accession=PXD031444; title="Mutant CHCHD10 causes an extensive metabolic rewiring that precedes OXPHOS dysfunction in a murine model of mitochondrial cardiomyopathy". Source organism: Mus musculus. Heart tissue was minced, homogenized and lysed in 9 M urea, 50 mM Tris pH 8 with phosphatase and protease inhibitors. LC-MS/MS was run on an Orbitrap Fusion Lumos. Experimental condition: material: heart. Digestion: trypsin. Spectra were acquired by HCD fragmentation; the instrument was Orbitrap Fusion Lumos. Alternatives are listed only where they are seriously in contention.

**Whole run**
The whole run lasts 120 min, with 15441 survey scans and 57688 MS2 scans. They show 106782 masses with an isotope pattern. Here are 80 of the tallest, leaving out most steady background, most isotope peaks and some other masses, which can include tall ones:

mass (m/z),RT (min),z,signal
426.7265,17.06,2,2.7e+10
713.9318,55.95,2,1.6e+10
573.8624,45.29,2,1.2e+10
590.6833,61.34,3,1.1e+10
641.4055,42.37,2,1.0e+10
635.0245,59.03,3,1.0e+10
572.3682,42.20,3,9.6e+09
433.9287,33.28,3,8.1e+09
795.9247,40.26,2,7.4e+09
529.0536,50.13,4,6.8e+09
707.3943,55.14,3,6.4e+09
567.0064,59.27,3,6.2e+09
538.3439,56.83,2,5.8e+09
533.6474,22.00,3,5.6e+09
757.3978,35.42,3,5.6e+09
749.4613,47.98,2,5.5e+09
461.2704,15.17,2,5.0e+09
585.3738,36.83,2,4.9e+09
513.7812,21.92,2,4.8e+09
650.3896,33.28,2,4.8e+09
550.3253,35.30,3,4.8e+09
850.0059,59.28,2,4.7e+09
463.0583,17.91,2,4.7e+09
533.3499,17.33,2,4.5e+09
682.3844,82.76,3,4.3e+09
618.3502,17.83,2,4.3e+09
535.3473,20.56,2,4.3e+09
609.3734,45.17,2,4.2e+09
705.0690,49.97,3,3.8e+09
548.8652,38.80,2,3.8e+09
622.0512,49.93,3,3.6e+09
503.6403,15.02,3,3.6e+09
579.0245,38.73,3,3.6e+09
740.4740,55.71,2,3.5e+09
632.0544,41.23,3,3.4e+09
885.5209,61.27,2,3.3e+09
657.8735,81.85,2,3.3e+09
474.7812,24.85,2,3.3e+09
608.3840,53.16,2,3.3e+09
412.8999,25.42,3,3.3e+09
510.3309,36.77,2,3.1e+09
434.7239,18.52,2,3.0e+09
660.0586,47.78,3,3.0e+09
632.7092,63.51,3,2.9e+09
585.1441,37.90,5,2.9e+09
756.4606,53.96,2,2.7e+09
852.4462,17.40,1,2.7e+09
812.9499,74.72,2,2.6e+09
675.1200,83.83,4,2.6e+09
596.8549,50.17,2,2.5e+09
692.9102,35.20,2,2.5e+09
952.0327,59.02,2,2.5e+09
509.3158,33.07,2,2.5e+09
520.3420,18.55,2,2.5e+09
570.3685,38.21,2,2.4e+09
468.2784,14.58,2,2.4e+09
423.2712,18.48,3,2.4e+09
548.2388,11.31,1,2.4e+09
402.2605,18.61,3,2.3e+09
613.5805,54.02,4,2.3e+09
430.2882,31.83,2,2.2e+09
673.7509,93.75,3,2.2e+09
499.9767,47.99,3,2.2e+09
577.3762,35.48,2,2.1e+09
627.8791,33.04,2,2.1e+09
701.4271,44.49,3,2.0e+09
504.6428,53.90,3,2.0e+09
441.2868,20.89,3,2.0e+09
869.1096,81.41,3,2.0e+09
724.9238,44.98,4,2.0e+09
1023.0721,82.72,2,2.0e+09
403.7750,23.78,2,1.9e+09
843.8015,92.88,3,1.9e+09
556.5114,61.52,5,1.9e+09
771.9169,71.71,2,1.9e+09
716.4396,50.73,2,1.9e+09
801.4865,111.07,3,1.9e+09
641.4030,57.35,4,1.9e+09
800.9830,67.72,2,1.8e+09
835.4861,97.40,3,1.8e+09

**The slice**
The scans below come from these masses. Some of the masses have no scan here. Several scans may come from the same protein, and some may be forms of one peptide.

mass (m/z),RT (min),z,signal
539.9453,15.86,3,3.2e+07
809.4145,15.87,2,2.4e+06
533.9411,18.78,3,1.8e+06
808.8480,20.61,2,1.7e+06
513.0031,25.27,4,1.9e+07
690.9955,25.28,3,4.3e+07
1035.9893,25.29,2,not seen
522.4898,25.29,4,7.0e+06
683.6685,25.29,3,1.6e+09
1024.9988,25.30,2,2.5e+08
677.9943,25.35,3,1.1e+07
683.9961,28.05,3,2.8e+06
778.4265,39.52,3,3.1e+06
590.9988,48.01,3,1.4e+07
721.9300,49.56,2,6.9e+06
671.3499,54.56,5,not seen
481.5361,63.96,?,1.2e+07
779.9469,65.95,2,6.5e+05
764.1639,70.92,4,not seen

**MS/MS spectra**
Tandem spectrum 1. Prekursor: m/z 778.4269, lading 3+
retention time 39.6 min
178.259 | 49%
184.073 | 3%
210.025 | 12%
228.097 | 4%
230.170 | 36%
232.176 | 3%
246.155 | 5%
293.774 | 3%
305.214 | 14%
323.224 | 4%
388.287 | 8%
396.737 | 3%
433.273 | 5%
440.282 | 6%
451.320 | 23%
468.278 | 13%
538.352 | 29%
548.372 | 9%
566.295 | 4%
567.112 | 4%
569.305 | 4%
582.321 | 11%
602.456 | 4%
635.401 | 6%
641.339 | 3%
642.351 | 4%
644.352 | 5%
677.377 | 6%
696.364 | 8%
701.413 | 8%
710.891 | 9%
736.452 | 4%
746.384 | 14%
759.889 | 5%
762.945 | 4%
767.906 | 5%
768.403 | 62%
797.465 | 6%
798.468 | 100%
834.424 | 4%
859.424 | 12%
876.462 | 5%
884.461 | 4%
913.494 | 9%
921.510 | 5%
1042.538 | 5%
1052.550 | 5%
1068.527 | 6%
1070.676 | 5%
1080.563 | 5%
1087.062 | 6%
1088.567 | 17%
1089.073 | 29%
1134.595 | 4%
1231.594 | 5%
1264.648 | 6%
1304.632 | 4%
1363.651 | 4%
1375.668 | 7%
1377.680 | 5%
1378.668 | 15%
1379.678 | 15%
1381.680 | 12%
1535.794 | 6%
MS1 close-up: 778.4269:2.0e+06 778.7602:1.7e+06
Ranked matches:
1. [TMTpro]-YNNYK[TMTpro]EDPYSK[TMTpro] 99%
From: Phospholipase B-like 1 (Plbd1, Q8VCI0)
Labelled peaks:
- 305.214: tag ion
- 440.282: a1
- 451.320: y1
- 468.278: b1
- 538.352: y2
- 582.321: b2
- 677.377: int K[TMTpro]ED
- 696.364: b3
- 701.413: y3
- 710.891: b6^2
- 759.889: b7-NH3^2
- 768.403: b7^2
- 798.468: y4
- 859.424: b4
- 913.494: y5
- 1042.538: y6
- 1535.794: b7

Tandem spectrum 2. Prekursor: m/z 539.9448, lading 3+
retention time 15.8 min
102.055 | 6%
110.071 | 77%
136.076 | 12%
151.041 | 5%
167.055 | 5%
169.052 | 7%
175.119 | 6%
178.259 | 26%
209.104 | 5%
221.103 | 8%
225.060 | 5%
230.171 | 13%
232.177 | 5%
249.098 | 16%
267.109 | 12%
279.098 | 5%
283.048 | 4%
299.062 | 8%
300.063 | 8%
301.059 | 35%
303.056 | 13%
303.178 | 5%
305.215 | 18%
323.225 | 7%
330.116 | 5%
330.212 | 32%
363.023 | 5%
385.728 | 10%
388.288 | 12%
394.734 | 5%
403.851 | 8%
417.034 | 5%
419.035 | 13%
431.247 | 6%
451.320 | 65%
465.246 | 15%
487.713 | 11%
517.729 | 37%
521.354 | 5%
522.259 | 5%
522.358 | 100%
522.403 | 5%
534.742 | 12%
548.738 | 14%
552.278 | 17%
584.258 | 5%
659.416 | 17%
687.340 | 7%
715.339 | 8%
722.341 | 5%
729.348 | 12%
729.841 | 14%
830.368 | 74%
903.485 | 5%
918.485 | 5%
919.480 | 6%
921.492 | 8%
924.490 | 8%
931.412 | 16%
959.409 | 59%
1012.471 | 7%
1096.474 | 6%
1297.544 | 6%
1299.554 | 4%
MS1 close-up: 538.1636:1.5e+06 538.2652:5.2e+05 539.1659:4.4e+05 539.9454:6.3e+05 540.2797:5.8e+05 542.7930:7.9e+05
Ranked matches:
1. [TMTpro]-C[Carbamidomethyl]SYDEHAK[TMTpro] 99%
From: Albumin (Alb, P07724)
Labelled peaks:
- 102.055: immonium E
- 110.071: immonium H
- 136.076: immonium Y
- 209.104: int HA
- 249.098: int EH-H2O
- 267.109: int EH
- 279.098: int YD
- 305.215: tag ion
- 330.212: y3^2
- 385.728: y4-H2O^2
- 394.734: y4^2
- 451.320: y1
- 465.246: b1
- 522.358: y2
- 548.738: b6^2
- 552.278: b2
- 584.258: b7^2
- 659.416: y3
- 687.340: a3
- 715.339: b3
- 830.368: b4
- 903.485: y5
- 931.412: a5
- 959.409: b5
- 1096.474: b6

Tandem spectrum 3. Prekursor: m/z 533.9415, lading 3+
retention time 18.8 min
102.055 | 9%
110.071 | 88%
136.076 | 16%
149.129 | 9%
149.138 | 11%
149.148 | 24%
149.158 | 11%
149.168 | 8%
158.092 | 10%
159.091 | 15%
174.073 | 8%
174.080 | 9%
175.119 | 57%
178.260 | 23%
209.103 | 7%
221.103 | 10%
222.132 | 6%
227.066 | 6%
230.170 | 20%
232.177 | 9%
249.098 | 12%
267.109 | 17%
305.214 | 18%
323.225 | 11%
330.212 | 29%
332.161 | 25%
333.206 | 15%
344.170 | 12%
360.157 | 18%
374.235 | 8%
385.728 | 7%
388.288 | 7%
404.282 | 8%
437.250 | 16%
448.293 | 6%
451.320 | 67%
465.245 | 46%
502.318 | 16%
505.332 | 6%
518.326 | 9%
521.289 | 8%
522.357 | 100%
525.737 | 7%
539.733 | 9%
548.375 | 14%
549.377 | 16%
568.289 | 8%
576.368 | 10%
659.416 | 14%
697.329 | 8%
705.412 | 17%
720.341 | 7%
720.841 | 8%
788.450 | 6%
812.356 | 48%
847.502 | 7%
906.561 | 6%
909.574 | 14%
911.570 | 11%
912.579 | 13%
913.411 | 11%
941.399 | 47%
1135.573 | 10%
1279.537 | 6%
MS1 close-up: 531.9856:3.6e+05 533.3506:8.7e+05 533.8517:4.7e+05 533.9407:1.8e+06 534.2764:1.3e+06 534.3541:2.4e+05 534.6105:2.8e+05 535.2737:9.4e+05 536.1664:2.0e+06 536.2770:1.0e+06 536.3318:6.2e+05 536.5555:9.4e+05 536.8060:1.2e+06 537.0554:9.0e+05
Ranked matches:
1. [TMTpro]-C[Carbamidomethyl]SYD[Dehydrated]EHAK[TMTpro] 50%
2. [TMTpro]-C[Carbamidomethyl]S[Dehydrated]YDEHAK[TMTpro] 40%
Positional isomers that this scan does not fully resolve.
From: Albumin (Alb, P07724)
Labelled peaks, taking the likeliest candidate:
- 102.055: immonium E
- 110.071: immonium H
- 136.076: immonium Y
- 209.103: int HA
- 227.066: int D[Dehydrated]E
- 249.098: int EH-H2O
- 267.109: int EH
- 305.214: tag ion
- 330.212: y3^2
- 385.728: y4-H2O^2
- 437.250: a1
- 451.320: y1
- 465.245: b1
- 505.332: y2-NH3
- 522.357: y2
- 539.733: b6^2
- 568.289: y7^2
- 659.416: y3
- 697.329: b3-H2O
- 812.356: b4
- 941.399: b5
- 1135.573: y7

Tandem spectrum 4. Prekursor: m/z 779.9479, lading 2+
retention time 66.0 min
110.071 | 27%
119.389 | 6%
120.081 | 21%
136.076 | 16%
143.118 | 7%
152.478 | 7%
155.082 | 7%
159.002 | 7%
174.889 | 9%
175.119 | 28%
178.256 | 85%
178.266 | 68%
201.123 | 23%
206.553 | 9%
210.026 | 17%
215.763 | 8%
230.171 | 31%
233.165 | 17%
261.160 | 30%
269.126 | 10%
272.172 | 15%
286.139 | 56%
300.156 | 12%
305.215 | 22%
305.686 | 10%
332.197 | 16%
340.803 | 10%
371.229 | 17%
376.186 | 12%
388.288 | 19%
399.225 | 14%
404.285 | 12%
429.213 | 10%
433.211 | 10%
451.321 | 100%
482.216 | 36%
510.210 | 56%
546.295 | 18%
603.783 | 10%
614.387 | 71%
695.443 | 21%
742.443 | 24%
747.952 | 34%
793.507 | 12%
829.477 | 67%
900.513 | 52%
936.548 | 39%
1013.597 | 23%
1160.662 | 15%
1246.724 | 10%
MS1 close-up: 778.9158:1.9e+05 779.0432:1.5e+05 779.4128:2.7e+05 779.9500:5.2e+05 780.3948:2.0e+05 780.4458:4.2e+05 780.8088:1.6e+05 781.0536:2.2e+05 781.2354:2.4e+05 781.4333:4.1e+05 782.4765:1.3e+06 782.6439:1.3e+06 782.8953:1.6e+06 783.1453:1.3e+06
Ranked matches:
1. VADIFLASQYK[TMTpro] 99%
From: Phospholipase B-like 1 (Plbd1, Q8VCI0)
Labelled peaks:
- 120.081: immonium F
- 136.076: immonium Y
- 143.118: a2
- 286.139: b3
- 300.156: int ADI
- 305.215: tag ion
- 332.197: int FLA
- 371.229: a4
- 376.186: int DIF
- 399.225: b4
- 451.321: y1
- 546.295: b5
- 614.387: y2
- 742.443: y3
- 829.477: y4
- 900.513: y5
- 1013.597: y6
- 1160.662: y7

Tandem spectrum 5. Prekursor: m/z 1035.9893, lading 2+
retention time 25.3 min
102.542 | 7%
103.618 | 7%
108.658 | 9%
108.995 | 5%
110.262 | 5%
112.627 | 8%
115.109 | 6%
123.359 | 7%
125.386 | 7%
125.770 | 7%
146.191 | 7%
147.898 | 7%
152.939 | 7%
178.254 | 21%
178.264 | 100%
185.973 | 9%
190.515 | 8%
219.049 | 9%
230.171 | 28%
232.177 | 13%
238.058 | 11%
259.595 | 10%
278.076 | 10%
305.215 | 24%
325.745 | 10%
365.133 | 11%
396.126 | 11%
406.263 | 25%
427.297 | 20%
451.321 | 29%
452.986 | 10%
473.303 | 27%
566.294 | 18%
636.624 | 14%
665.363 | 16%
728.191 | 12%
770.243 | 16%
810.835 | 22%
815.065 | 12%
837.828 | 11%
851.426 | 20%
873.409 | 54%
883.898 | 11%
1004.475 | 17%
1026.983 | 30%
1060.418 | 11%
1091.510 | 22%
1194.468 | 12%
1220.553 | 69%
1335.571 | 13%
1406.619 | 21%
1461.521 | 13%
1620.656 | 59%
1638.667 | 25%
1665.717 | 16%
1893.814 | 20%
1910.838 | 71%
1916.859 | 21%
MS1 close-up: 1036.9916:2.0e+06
Ranked matches:
1. [TMTpro]-TC[Carbamidomethyl]VADESAANC[Carbamidomethyl]DK[TMTpro], carrying a sodium ion in place of a proton (+21.982 Da) at an undetermined site 90%
From: Albumin (Alb, P07724)
Labelled peaks:
- 305.215: tag ion
- 406.263: b1
- 451.321: y1
- 566.294: b2
- 665.363: b3
- 851.426: b5
- 1004.475: y6
- 1026.983: parent-H2O^2
- 1091.510: y7
- 1220.553: y8
- 1335.571: y9
- 1406.619: y10
- 1620.656: b12
- 1665.717: y12

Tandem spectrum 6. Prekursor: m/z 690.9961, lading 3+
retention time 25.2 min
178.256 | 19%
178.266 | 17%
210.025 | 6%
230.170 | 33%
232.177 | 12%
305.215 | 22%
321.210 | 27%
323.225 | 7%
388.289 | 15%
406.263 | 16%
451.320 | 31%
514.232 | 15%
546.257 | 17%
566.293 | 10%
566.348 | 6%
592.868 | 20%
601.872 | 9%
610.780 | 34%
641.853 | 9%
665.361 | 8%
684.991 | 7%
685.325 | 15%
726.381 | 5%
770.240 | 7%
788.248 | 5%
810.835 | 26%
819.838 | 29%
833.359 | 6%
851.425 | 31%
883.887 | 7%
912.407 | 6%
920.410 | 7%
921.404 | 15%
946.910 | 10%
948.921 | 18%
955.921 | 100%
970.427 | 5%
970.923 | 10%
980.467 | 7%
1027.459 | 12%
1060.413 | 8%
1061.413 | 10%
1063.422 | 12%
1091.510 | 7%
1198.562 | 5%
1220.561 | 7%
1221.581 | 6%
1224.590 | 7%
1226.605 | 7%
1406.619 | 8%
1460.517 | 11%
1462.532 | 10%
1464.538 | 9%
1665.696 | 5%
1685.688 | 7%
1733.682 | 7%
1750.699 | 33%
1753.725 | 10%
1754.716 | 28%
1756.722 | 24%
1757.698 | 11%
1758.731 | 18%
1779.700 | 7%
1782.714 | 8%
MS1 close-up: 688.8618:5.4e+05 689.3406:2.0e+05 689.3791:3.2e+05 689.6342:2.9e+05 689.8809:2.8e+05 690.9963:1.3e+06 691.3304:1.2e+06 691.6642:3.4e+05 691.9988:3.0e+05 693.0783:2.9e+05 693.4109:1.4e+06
The same neutral mass and time as scan 5, whose b2, b3, b5, y7, y8, y10 and y12 are here too. So this is probably the same peptide, though this scan can't settle it alone.
Ranked matches: not identified

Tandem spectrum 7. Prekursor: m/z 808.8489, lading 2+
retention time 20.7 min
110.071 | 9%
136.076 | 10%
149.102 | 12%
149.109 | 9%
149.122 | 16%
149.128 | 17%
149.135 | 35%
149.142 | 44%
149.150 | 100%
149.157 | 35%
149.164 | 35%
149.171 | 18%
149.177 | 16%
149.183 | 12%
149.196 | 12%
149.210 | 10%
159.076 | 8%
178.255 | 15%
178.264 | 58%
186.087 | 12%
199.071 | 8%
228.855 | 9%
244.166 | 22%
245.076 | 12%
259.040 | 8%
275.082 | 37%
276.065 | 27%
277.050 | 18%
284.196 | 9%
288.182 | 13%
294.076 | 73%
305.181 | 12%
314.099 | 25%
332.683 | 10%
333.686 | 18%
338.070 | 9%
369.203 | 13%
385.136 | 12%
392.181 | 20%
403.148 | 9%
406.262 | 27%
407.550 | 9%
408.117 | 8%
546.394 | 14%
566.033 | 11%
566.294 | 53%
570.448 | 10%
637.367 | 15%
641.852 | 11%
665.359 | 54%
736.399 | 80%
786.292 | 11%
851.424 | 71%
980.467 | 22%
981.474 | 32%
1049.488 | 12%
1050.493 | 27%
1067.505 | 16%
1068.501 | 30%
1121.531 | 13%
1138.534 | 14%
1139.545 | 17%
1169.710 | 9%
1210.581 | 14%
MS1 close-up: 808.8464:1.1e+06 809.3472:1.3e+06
Against scan 5, this peptide measures about 454.28 Da lighter. Recurring here: scan 5's b1, b2, b3 and b5.
Ranked matches:
1. [TMTpro]-TC[Carbamidomethyl]VADESAANC[Carbamidomethyl]D 99%
From: Albumin (Alb, P07724)
Labelled peaks:
- 276.065: y2-H2O
- 294.076: y2
- 403.148: int ADES
- 406.262: b1
- 408.117: y3
- 566.294: b2
- 637.367: a3
- 665.359: b3
- 736.399: b4
- 851.424: b5
- 980.467: b6
- 1049.488: b7-H2O
- 1067.505: b7
- 1138.534: b8
- 1139.545: b8 iso1

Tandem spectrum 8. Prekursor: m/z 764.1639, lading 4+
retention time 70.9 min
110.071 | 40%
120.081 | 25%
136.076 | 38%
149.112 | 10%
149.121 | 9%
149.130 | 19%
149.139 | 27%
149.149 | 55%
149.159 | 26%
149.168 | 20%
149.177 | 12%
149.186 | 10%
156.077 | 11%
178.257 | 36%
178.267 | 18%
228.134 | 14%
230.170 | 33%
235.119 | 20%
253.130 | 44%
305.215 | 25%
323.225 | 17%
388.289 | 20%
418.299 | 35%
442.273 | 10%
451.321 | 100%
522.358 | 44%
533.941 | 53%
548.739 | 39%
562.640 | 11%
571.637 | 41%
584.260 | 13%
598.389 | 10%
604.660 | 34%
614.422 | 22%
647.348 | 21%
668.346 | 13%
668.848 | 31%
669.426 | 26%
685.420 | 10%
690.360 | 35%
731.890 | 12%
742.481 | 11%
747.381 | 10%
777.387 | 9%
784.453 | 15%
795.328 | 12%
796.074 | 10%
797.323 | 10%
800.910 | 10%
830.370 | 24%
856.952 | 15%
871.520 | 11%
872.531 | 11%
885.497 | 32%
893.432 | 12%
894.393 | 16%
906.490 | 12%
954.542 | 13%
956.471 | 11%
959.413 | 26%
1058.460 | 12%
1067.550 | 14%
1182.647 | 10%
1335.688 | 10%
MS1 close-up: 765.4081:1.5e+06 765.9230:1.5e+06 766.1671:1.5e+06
Ranked matches:
1. [TMTpro]-C[Carbamidomethyl]SYDEHAK[TMTpro]LVQEVTDFAK[TMTpro] isolated at M+1 99%
From: Albumin (Alb, P07724)
Labelled peaks:
- 110.071: immonium H
- 120.081: immonium F
- 136.076: immonium Y
- 228.134: int VQ
- 305.215: tag ion
- 451.321: y1
- 522.358: y2
- 533.941: b8^3
- 548.739: b6^2
- 571.637: b9^3
- 584.260: b7^2
- 604.660: b10^3
- 647.348: b11^3
- 669.426: y3
- 690.360: b12^3
- 784.453: y4
- 830.370: b4
- 856.952: b9^2
- 885.497: y5
- 906.490: b10^2
- 959.413: b5

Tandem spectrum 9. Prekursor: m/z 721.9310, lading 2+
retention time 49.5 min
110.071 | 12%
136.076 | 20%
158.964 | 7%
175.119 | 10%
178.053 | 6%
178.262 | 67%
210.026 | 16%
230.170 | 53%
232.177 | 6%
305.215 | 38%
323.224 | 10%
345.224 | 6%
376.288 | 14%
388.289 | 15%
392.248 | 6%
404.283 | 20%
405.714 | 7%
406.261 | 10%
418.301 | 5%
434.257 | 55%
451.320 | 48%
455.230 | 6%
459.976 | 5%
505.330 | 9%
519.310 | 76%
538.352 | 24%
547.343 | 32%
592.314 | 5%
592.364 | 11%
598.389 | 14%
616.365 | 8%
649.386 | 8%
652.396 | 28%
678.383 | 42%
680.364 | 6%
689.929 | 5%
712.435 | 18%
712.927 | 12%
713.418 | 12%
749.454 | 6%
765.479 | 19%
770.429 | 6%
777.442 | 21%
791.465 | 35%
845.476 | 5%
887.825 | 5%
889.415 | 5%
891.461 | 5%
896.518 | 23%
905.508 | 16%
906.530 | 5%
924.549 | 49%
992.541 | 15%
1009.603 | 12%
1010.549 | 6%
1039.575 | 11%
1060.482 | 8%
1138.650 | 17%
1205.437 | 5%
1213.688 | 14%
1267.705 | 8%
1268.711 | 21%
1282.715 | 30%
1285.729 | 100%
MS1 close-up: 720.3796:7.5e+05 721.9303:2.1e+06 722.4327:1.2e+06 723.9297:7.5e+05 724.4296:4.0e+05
Ranked matches:
1. [TMTpro]-EIMLNSK[TMTpro] 99%
From: Mitogen-activated protein kinase 1 (Mapk1, P63085) (or a close relative)
Labelled peaks:
- 305.215: tag ion
- 406.261: a1
- 434.257: b1
- 451.320: y1
- 538.352: y2
- 547.343: b2
- 652.396: y3
- 678.383: b3
- 712.927: parent-H2O^2
- 713.418: parent-NH3^2
- 765.479: y4
- 791.465: b4
- 896.518: y5
- 905.508: b5
- 992.541: b6
- 1009.603: y6

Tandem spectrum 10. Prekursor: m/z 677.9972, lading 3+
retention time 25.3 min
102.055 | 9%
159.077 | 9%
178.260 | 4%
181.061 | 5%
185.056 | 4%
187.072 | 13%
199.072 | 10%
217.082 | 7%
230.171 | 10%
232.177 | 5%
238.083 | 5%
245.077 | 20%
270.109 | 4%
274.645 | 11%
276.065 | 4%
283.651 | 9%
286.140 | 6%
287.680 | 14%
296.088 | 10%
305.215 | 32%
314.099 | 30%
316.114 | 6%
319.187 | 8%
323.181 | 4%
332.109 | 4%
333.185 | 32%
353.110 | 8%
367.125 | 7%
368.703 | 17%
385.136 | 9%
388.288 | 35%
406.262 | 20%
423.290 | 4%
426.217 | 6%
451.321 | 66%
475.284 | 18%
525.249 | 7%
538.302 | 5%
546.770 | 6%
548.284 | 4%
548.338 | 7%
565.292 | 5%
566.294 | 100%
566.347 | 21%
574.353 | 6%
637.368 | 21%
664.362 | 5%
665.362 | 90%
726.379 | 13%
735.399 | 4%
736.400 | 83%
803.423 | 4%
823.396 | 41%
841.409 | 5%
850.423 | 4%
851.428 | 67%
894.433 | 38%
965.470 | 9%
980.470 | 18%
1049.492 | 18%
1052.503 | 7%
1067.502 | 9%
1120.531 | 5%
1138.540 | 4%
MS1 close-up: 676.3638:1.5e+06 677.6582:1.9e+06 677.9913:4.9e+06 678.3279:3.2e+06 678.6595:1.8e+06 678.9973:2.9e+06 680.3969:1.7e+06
Ranked matches:
1. [TMTpro]-TC[Carbamidomethyl]VADESAAN[Ammonia-loss]C[Carbamidomethyl]DK[TMTpro] 40%
2. other 60%
From: Albumin (Alb, P07724), if the peptide is right
Labelled peaks:
- 102.055: immonium E
- 159.077: int SA
- 187.072: int AD
- 199.072: int ES-H2O
- 217.082: int ES
- 245.077: int DE
- 276.065: int C[Carbamidomethyl]D
- 286.140: int VAD
- 305.215: tag ion
- 314.099: int DES-H2O
- 316.114: int ADE
- 332.109: int DES
- 406.262: b1
- 451.321: y1
- 538.302: a2
- 548.284: b2-H2O
- 548.338: y2-H2O
- 566.294: b2
- 566.347: y2
- 637.368: a3
- 665.362: b3
- 726.379: y3
- 736.400: b4
- 823.396: y4
- 851.428: b5
- 894.433: y5
- 965.470: y6
- 980.470: b6
- 1049.492: b7-H2O
- 1052.503: y7
- 1067.502: b7
- 1120.531: b8-H2O
- 1138.540: b8

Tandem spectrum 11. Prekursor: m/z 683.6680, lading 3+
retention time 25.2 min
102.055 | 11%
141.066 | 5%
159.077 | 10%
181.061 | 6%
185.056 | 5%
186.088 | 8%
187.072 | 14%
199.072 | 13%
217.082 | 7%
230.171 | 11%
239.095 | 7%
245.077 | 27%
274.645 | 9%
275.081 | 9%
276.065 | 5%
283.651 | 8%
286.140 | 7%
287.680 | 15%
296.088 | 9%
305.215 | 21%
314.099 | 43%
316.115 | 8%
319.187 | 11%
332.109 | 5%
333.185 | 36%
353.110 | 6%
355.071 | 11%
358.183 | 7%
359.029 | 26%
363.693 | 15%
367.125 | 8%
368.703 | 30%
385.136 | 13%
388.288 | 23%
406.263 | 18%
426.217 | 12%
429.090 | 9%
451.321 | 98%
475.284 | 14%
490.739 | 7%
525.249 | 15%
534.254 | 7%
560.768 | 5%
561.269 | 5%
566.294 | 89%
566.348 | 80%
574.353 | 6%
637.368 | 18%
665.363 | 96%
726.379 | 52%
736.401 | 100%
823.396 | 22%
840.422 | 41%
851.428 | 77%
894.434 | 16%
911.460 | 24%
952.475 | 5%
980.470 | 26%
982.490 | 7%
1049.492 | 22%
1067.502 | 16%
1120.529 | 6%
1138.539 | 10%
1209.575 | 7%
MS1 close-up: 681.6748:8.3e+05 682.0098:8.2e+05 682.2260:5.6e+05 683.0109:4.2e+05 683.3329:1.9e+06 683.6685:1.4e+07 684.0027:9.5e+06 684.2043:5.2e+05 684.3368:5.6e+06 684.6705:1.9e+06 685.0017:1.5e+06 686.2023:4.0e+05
Relative to scan 5, the neutral mass is about 21.98 Da lighter. Recurring here: that scan's b1, b2, b3, b5 and y1. Moved by the same mass: that scan's y6 to 982.490.
Ranked matches:
1. [TMTpro]-TC[Carbamidomethyl]VADESAANC[Carbamidomethyl]DK[TMTpro] 99%
From: Albumin (Alb, P07724)
Labelled peaks:
- 102.055: immonium E
- 141.066: int SA-H2O
- 159.077: int SA
- 186.088: int AN
- 187.072: int AD
- 199.072: int ES-H2O
- 217.082: int ES
- 245.077: int DE
- 275.081: int NC[Carbamidomethyl]
- 276.065: int C[Carbamidomethyl]D
- 286.140: int VAD
- 305.215: tag ion
- 314.099: int DES-H2O
- 316.115: int ADE
- 332.109: int DES
- 363.693: y3^2
- 406.263: b1
- 451.321: y1
- 566.294: b2
- 566.348: y2
- 637.368: a3
- 665.363: b3
- 726.379: y3
- 736.401: b4
- 823.396: y4-NH3
- 840.422: y4
- 851.428: b5
- 894.434: y5-NH3
- 911.460: y5
- 952.475: a6
- 980.470: b6
- 982.490: y6
- 1049.492: b7-H2O
- 1067.502: b7
- 1120.529: b8-H2O
- 1138.539: b8
- 1209.575: b9

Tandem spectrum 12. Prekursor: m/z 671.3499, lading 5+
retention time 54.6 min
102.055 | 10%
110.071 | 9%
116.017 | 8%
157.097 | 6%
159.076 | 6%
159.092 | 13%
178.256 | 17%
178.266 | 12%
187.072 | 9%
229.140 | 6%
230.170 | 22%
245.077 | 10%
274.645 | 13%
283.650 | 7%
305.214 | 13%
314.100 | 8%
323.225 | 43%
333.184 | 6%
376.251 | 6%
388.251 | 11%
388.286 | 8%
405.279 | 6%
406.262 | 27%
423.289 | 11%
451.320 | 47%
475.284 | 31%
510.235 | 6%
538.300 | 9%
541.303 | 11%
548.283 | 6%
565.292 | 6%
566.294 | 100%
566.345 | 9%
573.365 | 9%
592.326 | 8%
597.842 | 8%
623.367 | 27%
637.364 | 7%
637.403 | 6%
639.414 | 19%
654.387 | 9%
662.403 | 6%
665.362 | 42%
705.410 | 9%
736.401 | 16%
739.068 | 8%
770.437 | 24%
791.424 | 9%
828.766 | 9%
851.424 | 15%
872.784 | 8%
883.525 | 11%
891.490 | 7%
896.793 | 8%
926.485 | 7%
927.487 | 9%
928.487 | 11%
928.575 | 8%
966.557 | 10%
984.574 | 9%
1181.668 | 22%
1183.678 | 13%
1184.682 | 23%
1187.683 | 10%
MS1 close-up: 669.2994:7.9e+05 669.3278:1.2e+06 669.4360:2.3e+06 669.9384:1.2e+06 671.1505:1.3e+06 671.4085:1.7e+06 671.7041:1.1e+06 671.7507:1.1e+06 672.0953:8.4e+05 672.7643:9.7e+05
Ranked matches:
1. [TMTpro]-TC[Carbamidomethyl]VADESAANC[Carbamidomethyl]DK[TMTpro]SLHTLFGDK[TMTpro] isolated at M+1 95%
From: Albumin (Alb, P07724)
Labelled peaks:
- 102.055: immonium E
- 110.071: immonium H
- 159.076: int SA
- 187.072: int AD
- 245.077: int DE
- 305.214: tag ion
- 406.262: b1
- 451.320: y1
- 538.300: a2
- 548.283: b2-H2O
- 566.294: b2
- 566.345: y2
- 623.367: y3
- 637.364: a3
- 665.362: b3
- 736.401: b4
- 770.437: y4
- 791.424: y16^3
- 851.424: b5
- 872.784: y18^3
- 883.525: y5
- 966.557: y6-H2O
- 984.574: y6

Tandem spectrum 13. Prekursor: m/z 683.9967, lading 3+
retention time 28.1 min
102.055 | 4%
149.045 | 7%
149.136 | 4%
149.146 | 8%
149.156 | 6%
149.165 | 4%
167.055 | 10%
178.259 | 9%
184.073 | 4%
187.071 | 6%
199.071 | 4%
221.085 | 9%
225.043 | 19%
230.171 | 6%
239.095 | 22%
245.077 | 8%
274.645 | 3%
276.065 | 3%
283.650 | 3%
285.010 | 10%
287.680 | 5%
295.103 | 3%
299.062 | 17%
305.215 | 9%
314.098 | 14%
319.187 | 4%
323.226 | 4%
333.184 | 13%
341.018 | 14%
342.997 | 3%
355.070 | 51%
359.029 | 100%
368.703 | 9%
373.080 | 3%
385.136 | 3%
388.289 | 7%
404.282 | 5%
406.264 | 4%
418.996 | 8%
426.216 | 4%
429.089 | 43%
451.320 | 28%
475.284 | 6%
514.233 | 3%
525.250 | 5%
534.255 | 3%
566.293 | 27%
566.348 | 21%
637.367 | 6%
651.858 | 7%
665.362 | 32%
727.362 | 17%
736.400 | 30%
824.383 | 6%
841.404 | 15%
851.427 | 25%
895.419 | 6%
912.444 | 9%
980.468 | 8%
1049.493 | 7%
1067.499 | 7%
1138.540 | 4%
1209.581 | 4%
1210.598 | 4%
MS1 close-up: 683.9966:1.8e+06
Compared with scan 11, this peptide measures about 0.99 Da heavier. Shared peaks include scan 11's b4, b5, b6, b7, b8, b9, y1 and y2. Shifted by that mass: that scan's y4 to 841.404, y5 to 912.444.
Ranked matches:
1. [TMTpro]-TC[Carbamidomethyl]VADESAAN[Deamidated]C[Carbamidomethyl]DK[TMTpro] 75%
2. other 25%
From: Albumin (Alb, P07724), if the peptide is right
Labelled peaks:
- 102.055: immonium E
- 305.215: tag ion
- 406.264: b1
- 451.320: y1
- 566.293: b2
- 566.348: y2
- 637.367: a3
- 665.362: b3
- 736.400: b4
- 824.383: y4-NH3
- 841.404: y4
- 851.427: b5
- 895.419: y5-NH3
- 912.444: y5
- 980.468: b6
- 1049.493: b7-H2O
- 1067.499: b7
- 1138.540: b8
- 1209.581: b9

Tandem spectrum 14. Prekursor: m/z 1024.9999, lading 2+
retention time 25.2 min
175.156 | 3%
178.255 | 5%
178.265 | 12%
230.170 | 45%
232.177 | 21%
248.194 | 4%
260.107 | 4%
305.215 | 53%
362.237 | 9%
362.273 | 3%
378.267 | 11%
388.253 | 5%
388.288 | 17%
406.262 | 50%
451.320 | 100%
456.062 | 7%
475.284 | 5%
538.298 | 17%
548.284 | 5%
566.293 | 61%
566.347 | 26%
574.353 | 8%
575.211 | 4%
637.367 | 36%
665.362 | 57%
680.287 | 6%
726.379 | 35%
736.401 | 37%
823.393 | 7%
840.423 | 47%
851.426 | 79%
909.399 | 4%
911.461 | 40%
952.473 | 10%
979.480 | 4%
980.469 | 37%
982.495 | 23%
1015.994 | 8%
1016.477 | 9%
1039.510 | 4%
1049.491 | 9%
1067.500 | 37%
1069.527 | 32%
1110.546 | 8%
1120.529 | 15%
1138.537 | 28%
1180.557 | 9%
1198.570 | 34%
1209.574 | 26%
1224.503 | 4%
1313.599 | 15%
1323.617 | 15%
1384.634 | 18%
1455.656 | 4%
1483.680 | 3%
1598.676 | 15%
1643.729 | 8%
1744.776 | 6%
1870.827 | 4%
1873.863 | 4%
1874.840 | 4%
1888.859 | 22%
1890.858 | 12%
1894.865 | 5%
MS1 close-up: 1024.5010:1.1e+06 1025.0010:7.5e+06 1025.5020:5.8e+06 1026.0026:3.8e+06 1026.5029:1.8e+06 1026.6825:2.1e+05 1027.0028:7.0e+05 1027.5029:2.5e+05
Same neutral mass as scan 11, at another charge and at about the same time. Shared peaks include that scan's b8, b9, y1, y2, y3, y4, y5 and y6.
Ranked matches:
1. [TMTpro]-TC[Carbamidomethyl]VADESAANC[Carbamidomethyl]DK[TMTpro] 99%
From: Albumin (Alb, P07724)
Labelled peaks:
- 260.107: int C[Carbamidomethyl]V
- 305.215: tag ion
- 378.267: a1
- 406.262: b1
- 451.320: y1
- 538.298: a2
- 548.284: b2-H2O
- 566.293: b2
- 566.347: y2
- 637.367: a3
- 665.362: b3
- 726.379: y3
- 736.401: b4
- 823.393: y4-NH3
- 840.423: y4
- 851.426: b5
- 911.461: y5
- 952.473: a6
- 980.469: b6
- 982.495: y6
- 1015.994: parent-H2O^2
- 1016.477: parent-NH3^2
- 1039.510: a7
- 1049.491: b7-H2O
- 1067.500: b7
- 1069.527: y7
- 1110.546: a8
- 1120.529: b8-H2O
- 1138.537: b8
- 1180.557: y8-H2O
- 1198.570: y8
- 1209.574: b9
- 1313.599: y9
- 1323.617: b10
- 1384.634: y10
- 1598.676: b12
- 1643.729: y12

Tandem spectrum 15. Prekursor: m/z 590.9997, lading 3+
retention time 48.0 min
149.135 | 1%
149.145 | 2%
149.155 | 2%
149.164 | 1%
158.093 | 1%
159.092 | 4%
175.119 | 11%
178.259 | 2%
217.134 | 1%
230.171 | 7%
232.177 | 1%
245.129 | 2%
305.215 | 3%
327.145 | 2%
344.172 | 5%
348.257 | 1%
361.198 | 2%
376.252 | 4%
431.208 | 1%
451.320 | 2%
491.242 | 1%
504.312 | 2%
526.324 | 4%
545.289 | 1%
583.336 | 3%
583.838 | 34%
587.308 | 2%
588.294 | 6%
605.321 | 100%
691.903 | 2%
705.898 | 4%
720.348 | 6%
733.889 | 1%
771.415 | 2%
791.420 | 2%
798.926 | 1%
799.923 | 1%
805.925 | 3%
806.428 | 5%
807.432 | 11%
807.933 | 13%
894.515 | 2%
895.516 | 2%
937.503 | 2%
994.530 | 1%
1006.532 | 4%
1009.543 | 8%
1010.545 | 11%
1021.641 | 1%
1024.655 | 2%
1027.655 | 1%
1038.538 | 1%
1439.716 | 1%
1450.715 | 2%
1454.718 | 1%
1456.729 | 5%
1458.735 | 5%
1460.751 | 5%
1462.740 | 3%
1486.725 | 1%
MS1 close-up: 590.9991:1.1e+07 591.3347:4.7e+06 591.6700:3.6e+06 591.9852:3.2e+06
Ranked matches:
1. [TMTpro]-AQK[TMTpro]DDPFWR 99%
From: Phospholipase B-like 1 (Plbd1, Q8VCI0)
Labelled peaks:
- 158.093: y1-NH3
- 159.092: immonium W
- 175.119: y1
- 217.134: int PF-CO
- 245.129: int PF
- 305.215: tag ion
- 344.172: y2-NH3
- 348.257: a1
- 361.198: y2
- 376.252: b1
- 431.208: int PFW
- 491.242: y3-NH3
- 504.312: b2
- 526.324: b4^2
- 583.838: b5^2
- 587.308: y4-H2O
- 588.294: y4-NH3
- 605.321: y4
- 705.898: b7^2
- 720.348: y5
- 791.420: int QK[TMTpro]DD

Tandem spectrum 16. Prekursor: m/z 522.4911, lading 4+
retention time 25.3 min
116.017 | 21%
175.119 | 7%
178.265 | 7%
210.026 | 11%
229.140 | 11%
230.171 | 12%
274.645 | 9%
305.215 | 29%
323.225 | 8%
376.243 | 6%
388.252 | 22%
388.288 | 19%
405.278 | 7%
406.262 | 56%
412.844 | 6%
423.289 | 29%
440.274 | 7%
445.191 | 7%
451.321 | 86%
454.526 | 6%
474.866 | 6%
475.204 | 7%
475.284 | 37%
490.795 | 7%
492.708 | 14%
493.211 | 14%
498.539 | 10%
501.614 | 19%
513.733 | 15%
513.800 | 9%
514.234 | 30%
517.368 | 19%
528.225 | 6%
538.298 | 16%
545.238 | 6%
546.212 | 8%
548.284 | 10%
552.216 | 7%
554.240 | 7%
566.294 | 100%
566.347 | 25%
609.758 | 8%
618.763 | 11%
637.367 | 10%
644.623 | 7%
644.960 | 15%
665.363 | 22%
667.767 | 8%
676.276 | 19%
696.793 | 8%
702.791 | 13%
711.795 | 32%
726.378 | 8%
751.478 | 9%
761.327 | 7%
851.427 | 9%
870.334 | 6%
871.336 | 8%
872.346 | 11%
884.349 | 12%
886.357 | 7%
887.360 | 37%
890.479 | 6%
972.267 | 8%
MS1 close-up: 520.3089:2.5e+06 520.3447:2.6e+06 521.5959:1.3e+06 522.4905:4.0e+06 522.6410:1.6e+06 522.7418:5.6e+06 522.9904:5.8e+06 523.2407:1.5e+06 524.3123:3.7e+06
Ranked matches: no confident match

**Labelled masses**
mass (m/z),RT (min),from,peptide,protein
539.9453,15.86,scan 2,[TMTpro]-C[Carbamidomethyl]SYDEHAK[TMTpro],Alb
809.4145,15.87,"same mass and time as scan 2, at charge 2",[TMTpro]-C[Carbamidomethyl]SYDEHAK[TMTpro],Alb
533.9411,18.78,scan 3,[TMTpro]-C[Carbamidomethyl]SYD[Dehydrated]EHAK[TMTpro] (site uncertain),Alb
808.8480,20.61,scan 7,[TMTpro]-TC[Carbamidomethyl]VADESAANC[Carbamidomethyl]D,Alb
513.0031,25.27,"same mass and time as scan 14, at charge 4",[TMTpro]-TC[Carbamidomethyl]VADESAANC[Carbamidomethyl]DK[TMTpro],Alb
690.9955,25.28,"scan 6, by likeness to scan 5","[TMTpro]-TC[Carbamidomethyl]VADESAANC[Carbamidomethyl]DK[TMTpro] plus a sodium ion in place of a proton (+21.982 Da), site not determined",Alb
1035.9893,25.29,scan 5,"[TMTpro]-TC[Carbamidomethyl]VADESAANC[Carbamidomethyl]DK[TMTpro] plus a sodium ion in place of a proton (+21.982 Da), site not determined",Alb
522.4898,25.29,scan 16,unassigned,-
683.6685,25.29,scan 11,[TMTpro]-TC[Carbamidomethyl]VADESAANC[Carbamidomethyl]DK[TMTpro],Alb
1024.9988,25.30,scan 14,[TMTpro]-TC[Carbamidomethyl]VADESAANC[Carbamidomethyl]DK[TMTpro],Alb
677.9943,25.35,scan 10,[TMTpro]-TC[Carbamidomethyl]VADESAAN[Ammonia-loss]C[Carbamidomethyl]DK[TMTpro] (only a guess),"Alb, if the peptide is right"
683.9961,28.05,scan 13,[TMTpro]-TC[Carbamidomethyl]VADESAAN[Deamidated]C[Carbamidomethyl]DK[TMTpro] (uncertain),"Alb, if the peptide is right"
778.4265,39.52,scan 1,[TMTpro]-YNNYK[TMTpro]EDPYSK[TMTpro],Plbd1
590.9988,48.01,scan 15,[TMTpro]-AQK[TMTpro]DDPFWR,Plbd1
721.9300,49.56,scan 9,[TMTpro]-EIMLNSK[TMTpro],Mapk1 (or a close relative)
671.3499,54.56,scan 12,[TMTpro]-TC[Carbamidomethyl]VADESAANC[Carbamidomethyl]DK[TMTpro]SLHTLFGDK[TMTpro] isolated at M+1,Alb
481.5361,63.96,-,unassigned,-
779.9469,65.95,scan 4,VADIFLASQYK[TMTpro],Plbd1
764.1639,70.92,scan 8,[TMTpro]-C[Carbamidomethyl]SYDEHAK[TMTpro]LVQEVTDFAK[TMTpro] isolated at M+1,Alb

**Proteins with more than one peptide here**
- Scans 1, 4 and 15: 3 peptides of Phospholipase B-like 1 (Plbd1, Q8VCI0). These scans cover residues 153-161, 457-467 and 495-505 of its 550 residues.
- Scans 2, 3, 5, 7, 8, 11, 12 and 14: 5 peptides of Albumin (Alb, P07724). These scans cover residues 58-97 of its 608 residues. Scans 10 and 13 may belong here too.